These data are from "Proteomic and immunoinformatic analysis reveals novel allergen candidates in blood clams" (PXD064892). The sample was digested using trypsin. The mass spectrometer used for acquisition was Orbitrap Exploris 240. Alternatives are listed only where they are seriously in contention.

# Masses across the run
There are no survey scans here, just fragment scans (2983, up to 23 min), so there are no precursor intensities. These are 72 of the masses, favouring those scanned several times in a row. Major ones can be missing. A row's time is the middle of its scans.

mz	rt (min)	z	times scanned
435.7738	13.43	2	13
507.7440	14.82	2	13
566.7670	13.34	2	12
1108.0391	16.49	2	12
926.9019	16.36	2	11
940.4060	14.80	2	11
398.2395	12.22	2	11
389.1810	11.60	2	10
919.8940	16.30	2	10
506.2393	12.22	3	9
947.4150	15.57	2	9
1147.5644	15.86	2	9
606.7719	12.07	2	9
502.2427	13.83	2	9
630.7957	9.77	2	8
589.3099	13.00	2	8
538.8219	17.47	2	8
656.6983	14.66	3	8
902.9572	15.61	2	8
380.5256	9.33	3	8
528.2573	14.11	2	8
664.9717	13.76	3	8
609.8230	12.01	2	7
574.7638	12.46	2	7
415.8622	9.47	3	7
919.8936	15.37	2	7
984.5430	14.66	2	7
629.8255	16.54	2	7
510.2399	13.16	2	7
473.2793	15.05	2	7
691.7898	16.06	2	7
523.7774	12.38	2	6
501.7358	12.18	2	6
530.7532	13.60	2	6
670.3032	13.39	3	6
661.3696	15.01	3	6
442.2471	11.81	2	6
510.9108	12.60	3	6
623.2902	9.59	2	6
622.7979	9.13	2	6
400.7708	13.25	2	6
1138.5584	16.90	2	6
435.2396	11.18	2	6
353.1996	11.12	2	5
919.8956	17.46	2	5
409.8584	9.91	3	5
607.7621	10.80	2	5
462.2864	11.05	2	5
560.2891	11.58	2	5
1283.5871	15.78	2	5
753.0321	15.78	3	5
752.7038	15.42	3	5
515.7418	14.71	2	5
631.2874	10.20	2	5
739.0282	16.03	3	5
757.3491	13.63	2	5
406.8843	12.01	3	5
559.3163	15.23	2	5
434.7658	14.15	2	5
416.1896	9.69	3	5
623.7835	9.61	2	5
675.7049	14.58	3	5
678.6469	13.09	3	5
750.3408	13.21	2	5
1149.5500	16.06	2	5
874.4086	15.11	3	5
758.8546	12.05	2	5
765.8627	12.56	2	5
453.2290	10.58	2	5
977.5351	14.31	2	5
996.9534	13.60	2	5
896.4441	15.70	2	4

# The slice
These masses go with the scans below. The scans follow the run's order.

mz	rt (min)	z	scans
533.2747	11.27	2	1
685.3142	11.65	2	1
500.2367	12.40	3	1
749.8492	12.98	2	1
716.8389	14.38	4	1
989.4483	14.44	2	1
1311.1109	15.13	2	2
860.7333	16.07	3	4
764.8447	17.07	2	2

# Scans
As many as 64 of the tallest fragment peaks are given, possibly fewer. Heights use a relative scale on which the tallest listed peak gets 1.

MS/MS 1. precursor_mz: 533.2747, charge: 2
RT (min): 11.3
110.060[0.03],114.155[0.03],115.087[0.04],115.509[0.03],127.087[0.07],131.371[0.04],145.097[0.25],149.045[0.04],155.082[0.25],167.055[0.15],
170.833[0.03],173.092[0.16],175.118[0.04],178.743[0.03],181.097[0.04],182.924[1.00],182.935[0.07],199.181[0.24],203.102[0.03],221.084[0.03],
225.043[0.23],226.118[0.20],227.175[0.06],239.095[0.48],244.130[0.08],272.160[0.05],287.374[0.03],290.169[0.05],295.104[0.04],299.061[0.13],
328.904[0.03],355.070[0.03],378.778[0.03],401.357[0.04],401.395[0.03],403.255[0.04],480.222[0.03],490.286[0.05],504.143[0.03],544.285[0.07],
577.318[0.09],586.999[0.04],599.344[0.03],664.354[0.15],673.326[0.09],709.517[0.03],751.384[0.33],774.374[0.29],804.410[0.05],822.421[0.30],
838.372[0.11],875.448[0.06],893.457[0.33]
Best hit: ATAASSSSLE[Methyl]K - 90%
Peak labels: a2 at 145.097, b2-H2O at 155.082, b2 at 173.092, b3-H2O at 226.118, b3 at 244.130, y2-H2O at 272.160, y2 at 290.169, y3 at 403.255, y4 at 490.286, y5 at 577.318, y6 at 664.354, y7 at 751.384, y8-H2O at 804.410, y8 at 822.421, y9-H2O at 875.448, y9 at 893.457

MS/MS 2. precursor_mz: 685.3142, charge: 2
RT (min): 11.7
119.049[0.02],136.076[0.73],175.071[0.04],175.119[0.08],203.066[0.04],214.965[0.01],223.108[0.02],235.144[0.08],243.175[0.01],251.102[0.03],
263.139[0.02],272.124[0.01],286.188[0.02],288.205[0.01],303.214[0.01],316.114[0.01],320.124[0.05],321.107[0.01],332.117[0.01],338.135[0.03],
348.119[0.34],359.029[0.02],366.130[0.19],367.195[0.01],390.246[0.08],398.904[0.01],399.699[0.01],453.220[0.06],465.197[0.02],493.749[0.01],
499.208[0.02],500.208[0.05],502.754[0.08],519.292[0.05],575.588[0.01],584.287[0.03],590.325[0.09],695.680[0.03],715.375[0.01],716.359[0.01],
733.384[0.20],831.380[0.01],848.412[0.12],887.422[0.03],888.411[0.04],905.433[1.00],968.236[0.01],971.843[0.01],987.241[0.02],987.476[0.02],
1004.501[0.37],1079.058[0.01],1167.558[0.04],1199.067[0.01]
Best hit: DSYVGEEAQ[Deamidated]SKR - 99%
Peak labels: immonium Y at 136.076, a2 at 175.071, y1 at 175.119, b2 at 203.066, internal SY-CO at 223.108, internal YV-CO at 235.144, internal SY at 251.102, internal YV at 263.139, y2-NH3 at 286.188, y2 at 303.214, internal GEE at 316.114, a3 at 338.135, b3-H2O at 348.119, b3 at 366.130, y3 at 390.246, y8 2+ at 453.220, b4 at 465.197, y9-H2O 2+ at 493.749, y9 2+ at 502.754, y4 at 519.292, y10 2+ at 584.287, y5 at 590.325, y7-NH3 at 831.380, y7 at 848.412, y8-H2O at 887.422, y8-NH3 at 888.411, y8 at 905.433, y9-NH3 at 987.476, y9 at 1004.501, y10 at 1167.558

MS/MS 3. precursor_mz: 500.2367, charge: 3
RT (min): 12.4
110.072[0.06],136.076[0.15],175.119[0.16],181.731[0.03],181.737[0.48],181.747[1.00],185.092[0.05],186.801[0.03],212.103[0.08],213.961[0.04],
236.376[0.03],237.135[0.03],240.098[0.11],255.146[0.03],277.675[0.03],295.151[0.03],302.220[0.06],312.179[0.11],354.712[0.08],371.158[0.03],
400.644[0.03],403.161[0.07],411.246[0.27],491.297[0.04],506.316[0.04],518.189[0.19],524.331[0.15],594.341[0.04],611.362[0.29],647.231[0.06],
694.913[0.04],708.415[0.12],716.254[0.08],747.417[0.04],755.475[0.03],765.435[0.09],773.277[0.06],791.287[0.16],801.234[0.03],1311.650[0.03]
Best hit: [Gln->pyro-Glu]-QEYNESGPSIVHR - 99%
Peak labels: immonium H at 110.072, immonium Y at 136.076, y1 at 175.119, internal PS at 185.092, internal VH at 237.135, y2-NH3 at 295.151, y2 at 312.179, y6 2+ at 354.712, internal ESGP at 371.158, y3 at 411.246, y4-H2O at 506.316, b4 at 518.189, y4 at 524.331, y5-NH3 at 594.341, y5 at 611.362, b5 at 647.231, y6 at 708.415, b6-H2O at 716.254, y7 at 765.435, b7-H2O at 773.277, b7 at 791.287

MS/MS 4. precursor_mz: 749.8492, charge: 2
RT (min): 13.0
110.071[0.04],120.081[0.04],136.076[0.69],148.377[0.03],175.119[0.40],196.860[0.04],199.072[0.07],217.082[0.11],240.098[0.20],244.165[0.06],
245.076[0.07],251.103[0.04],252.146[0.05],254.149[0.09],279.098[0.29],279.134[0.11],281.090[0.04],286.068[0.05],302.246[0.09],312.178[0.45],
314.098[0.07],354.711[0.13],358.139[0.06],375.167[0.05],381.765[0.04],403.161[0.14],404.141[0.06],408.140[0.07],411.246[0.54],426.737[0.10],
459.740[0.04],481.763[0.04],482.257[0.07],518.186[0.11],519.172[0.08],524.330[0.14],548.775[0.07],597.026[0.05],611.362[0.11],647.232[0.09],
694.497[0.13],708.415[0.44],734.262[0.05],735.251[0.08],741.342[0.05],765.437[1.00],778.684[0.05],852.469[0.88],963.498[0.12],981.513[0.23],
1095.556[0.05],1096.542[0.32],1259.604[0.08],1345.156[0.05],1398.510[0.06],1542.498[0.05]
Same neutral mass as scan 3, in a different charge state. Shared peaks include scan 3's y1, y2, y3, y4, y5, y6, y6 2+ and y7.
Best hit: [Gln->pyro-Glu]-QEYNESGPSIVHR - 99%
Peak labels: immonium H at 110.071, immonium Y at 136.076, y1 at 175.119, internal ES-H2O at 199.072, internal ES at 217.082, y2 at 312.178, y6 2+ at 354.711, b3 at 404.141, y3 at 411.246, y8 2+ at 426.737, y9-H2O 2+ at 482.257, b4 at 518.186, y4 at 524.330, y5 at 611.362, b5 at 647.232, y6 at 708.415, b6 at 734.262, prec-NH3 2+ at 741.342, y7 at 765.437, y8 at 852.469, y9-H2O at 963.498, y9 at 981.513, y10 at 1095.556

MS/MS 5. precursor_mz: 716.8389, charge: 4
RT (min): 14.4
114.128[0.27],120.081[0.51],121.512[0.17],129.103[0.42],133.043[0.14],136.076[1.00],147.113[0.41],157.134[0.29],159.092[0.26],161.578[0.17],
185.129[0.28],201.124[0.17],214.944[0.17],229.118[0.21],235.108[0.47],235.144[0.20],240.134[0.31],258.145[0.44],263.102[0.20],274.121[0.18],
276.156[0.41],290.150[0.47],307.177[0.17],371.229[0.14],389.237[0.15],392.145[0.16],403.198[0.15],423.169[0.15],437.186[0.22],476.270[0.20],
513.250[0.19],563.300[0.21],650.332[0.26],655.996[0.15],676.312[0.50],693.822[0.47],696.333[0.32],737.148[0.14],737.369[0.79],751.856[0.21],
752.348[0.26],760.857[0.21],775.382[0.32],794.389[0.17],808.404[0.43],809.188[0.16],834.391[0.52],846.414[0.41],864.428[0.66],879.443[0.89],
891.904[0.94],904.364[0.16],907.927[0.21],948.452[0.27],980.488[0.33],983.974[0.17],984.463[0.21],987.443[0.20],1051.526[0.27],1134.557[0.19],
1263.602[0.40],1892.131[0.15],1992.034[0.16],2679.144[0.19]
Best hit: EKLC[Carbamidomethyl]YVALDFEQEMQTAASSSSLEK - 99%
Peak labels: immonium F at 120.081, y1-H2O at 129.103, immonium C(cam) at 133.043, immonium Y at 136.076, y1 at 147.113, internal AL-CO at 157.134, internal AL at 185.129, internal SL at 201.124, internal LD at 229.118, internal DF-CO at 235.108, b2-H2O at 240.134, b2 at 258.145, internal DF at 263.102, internal LC[Carbamidomethyl] at 274.121, y2 at 276.156, b3 at 371.229, y3 at 389.237, internal DFE at 392.145, internal C[Carbamidomethyl]YV at 423.169, internal LC[Carbamidomethyl]Y at 437.186, y4 at 476.270, b4-H2O at 513.250, y5 at 563.300, y6 at 650.332, b5-H2O at 676.312, y7 at 737.369, b6-H2O at 775.382, y8 at 808.404, b7-H2O at 846.414, b7 at 864.428, y9 at 879.443, y10 at 980.488

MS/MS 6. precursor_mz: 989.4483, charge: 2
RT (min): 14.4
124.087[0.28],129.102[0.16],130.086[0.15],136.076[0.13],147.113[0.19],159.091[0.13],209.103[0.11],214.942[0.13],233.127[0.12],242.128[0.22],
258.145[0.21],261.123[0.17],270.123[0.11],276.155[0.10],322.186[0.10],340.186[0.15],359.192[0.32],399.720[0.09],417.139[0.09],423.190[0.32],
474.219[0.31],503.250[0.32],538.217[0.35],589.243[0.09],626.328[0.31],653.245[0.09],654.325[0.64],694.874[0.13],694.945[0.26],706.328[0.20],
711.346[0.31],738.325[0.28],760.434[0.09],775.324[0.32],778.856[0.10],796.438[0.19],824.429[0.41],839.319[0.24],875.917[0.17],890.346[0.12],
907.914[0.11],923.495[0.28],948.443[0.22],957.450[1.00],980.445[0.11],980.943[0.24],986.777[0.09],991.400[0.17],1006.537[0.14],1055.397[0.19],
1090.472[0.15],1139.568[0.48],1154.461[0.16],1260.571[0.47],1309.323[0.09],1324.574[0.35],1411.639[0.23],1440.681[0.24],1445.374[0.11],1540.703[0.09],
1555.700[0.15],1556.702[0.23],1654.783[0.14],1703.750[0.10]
Best hit: YPVE[Methyl]HGIITDWDDM[Oxidation]EK - 85%
Peak labels: y1-H2O at 129.102, y1-NH3 at 130.086, immonium Y at 136.076, y1 at 147.113, immonium W at 159.091, a2 at 233.127, y2-H2O at 258.145, b2 at 261.123, y2 at 276.155, internal PVE[Methyl] at 340.186, y3-CH4SO at 359.192, internal DWD at 417.139, y3 at 423.190, y4-CH4SO at 474.219, b4 at 503.250, y4 at 538.217, y5-CH4SO at 589.243, y5 at 653.245, b11-H2O 2+ at 654.325, y12-CH4SO 2+ at 706.328, y12 2+ at 738.325, y6-CH4SO at 775.324, y6 at 839.319, y15-CH4SO 2+ at 875.917, y7-CH4SO at 890.346, y15 2+ at 907.914, b8 at 923.495, prec-CH4SO 2+ at 957.450, prec-H2O 2+ at 980.445, prec-NH3 2+ at 980.943, y8-CH4SO at 991.400, b9-H2O at 1006.537, y8 at 1055.397, b10 at 1139.568, y12-CH4SO at 1411.639, b12 at 1440.681, b13 at 1555.700, b13 M+1 at 1556.702

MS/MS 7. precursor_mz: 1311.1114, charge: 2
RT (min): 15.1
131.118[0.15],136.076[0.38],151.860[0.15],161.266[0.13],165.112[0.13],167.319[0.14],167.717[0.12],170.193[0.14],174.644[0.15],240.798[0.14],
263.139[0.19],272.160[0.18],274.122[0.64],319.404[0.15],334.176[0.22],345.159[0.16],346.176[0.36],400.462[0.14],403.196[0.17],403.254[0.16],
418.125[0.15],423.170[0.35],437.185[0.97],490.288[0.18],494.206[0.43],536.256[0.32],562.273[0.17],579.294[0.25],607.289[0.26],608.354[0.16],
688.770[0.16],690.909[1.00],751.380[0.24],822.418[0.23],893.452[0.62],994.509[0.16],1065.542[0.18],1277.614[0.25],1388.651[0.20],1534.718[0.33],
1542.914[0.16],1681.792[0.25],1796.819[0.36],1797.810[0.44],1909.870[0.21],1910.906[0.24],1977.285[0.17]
Best hit: LC[Carbamidomethyl]YVALDFEQEMQTAATSSSLEK - 90%
Peak labels: immonium Y at 136.076, b2 at 274.122, internal YVA at 334.176, internal C[Carbamidomethyl]YV at 423.170, b3 at 437.185, internal C[Carbamidomethyl]YVA at 494.206, b4 at 536.256, a5 at 579.294, b5 at 607.289, y7 at 751.380, y8 at 822.418, y9 at 893.452, y10 at 994.509

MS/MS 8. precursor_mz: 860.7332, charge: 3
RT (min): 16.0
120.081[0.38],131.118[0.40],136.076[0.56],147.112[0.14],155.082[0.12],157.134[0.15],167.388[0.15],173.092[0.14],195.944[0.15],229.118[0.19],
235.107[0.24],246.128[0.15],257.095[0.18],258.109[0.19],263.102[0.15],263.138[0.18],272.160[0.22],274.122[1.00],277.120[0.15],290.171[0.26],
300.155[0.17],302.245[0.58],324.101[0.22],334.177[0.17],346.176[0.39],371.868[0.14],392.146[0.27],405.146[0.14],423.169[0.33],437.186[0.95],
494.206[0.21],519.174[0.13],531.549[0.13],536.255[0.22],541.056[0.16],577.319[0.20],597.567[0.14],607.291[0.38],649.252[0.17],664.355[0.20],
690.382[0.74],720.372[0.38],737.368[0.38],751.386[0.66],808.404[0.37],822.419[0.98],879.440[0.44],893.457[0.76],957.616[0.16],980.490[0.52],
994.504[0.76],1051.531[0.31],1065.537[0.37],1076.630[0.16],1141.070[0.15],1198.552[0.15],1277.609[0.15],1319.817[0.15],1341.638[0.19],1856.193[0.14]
Best hit: LC[Carbamidomethyl]YVALDFEQEM[Oxidation]ATAASTSSLEK - 90% or LC[Carbamidomethyl]YVALDFEQEMTTAASSSSLEK - 5%
Peak labels (first sequence): immonium F at 120.081, immonium Y at 136.076, y1 at 147.112, internal AT-H2O at 155.082, internal AT at 173.092, internal LD at 229.118, internal DF-CO at 235.107, a2 at 246.128, internal EQ at 258.109, internal DF at 263.102, internal YV at 263.138, b2 at 274.122, internal FE at 277.120, internal ALD at 300.155, internal C[Carbamidomethyl]Y at 324.101, internal YVA at 334.177, internal DFE at 392.146, internal QEM[Oxidation] at 405.146, internal C[Carbamidomethyl]YV at 423.169, b3 at 437.186, internal C[Carbamidomethyl]YVA at 494.206, b4 at 536.255, b5 at 607.291, y6 at 664.355, b6 at 720.372, y7 at 751.386, y8 at 822.419, y9 at 893.457, y10 at 994.504, y11 at 1065.537

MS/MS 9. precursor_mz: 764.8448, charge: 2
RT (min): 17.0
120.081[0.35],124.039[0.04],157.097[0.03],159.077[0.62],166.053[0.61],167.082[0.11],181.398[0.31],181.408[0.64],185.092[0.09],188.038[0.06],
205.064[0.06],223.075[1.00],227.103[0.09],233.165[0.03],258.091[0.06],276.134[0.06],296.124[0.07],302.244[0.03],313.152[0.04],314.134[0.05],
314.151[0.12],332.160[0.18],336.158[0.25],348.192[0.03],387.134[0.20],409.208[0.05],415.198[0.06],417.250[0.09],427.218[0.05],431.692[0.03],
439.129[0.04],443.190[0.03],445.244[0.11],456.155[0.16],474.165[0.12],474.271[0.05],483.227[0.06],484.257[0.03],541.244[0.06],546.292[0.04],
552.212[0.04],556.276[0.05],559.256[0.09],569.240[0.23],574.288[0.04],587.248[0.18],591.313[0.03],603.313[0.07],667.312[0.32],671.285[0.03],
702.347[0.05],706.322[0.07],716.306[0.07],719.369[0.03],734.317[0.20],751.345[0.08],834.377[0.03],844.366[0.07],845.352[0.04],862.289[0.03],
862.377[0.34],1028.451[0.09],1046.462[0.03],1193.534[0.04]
Best hit: C[Carbamidomethyl]PESLFQPSFLGM[Oxidation] - 99%
Peak labels: immonium F at 120.081, internal PS-CO at 157.097, y2-CH4SO at 159.077, y1 at 166.053, internal PS-H2O at 167.082, internal PS at 185.092, y2-H2O at 205.064, y2 at 223.075, internal PE at 227.103, b2 at 258.091, internal FQ at 276.134, internal PES-H2O at 296.124, internal QPS at 313.152, internal PES at 314.134, internal PSF-H2O at 314.151, internal PSF at 332.160, y3 at 336.158, internal SLF at 348.192, b3 at 387.134, internal PESL at 427.218, internal PSFL at 445.244, b4-H2O at 456.155, b4 at 474.165, y4 at 483.227, a5 at 559.256, b5-H2O at 569.240, internal PESLF at 574.288, b5 at 587.248, y6-CH4SO at 603.313, y6 at 667.312, internal PESLFQ at 702.347, a6 at 706.322, b6-H2O at 716.306, b6 at 734.317, a7 at 834.377, b7-H2O at 844.366, b7-NH3 at 845.352, b7 at 862.377, b9-H2O at 1028.451, b9 at 1046.462, b10 at 1193.534

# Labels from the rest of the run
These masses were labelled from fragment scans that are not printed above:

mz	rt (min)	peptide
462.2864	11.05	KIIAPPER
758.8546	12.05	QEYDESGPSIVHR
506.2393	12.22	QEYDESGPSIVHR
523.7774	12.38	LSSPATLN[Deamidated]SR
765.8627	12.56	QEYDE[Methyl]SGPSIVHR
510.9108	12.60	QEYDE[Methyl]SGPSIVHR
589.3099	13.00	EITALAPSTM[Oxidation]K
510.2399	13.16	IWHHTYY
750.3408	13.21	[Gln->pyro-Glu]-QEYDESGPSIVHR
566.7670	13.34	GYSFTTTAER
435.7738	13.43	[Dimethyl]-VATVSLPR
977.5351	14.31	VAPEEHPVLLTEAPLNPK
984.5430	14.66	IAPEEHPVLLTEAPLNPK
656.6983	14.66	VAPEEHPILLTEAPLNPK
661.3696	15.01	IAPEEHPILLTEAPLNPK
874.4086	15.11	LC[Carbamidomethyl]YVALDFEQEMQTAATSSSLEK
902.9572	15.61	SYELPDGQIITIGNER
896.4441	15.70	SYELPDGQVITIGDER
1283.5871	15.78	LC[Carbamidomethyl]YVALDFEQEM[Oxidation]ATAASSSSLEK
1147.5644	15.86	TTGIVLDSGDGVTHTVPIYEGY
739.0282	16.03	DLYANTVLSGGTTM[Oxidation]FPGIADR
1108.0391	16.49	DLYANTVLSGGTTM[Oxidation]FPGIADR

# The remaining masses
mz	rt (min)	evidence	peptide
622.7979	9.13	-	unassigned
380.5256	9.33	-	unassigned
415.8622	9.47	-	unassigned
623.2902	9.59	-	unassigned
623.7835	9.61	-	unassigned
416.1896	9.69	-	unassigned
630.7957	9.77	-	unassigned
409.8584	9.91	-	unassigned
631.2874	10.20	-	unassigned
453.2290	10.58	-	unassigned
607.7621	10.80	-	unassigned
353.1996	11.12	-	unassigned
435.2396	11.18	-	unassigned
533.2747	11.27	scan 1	ATAASSSSLE[Methyl]K
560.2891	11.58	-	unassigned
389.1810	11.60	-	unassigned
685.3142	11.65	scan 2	DSYVGEEAQ[Deamidated]SKR
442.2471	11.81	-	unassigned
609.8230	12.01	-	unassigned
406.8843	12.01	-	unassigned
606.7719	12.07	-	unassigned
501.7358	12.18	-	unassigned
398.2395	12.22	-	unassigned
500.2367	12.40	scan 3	[Gln->pyro-Glu]-QEYNESGPSIVHR
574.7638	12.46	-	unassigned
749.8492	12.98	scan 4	[Gln->pyro-Glu]-QEYNESGPSIVHR
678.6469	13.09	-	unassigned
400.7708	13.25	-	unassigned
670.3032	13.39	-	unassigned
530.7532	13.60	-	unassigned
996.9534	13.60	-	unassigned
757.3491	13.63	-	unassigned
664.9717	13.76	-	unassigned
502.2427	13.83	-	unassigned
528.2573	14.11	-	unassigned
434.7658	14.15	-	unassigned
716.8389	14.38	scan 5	EKLC[Carbamidomethyl]YVALDFEQEMQTAASSSSLEK
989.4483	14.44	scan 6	YPVE[Methyl]HGIITDWDDM[Oxidation]EK
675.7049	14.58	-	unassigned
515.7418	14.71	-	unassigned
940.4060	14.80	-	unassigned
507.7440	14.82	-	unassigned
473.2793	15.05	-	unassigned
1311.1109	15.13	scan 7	LC[Carbamidomethyl]YVALDFEQEMQTAATSSSLEK
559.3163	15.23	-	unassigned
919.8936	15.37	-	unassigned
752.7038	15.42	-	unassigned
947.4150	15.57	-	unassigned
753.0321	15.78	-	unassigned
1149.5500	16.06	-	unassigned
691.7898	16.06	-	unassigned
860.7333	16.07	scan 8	LC[Carbamidomethyl]YVALDFEQEM[Oxidation]ATAASTSSLEK
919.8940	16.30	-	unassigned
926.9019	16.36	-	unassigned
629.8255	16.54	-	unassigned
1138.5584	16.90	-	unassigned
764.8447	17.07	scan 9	C[Carbamidomethyl]PESLFQPSFLGM[Oxidation]
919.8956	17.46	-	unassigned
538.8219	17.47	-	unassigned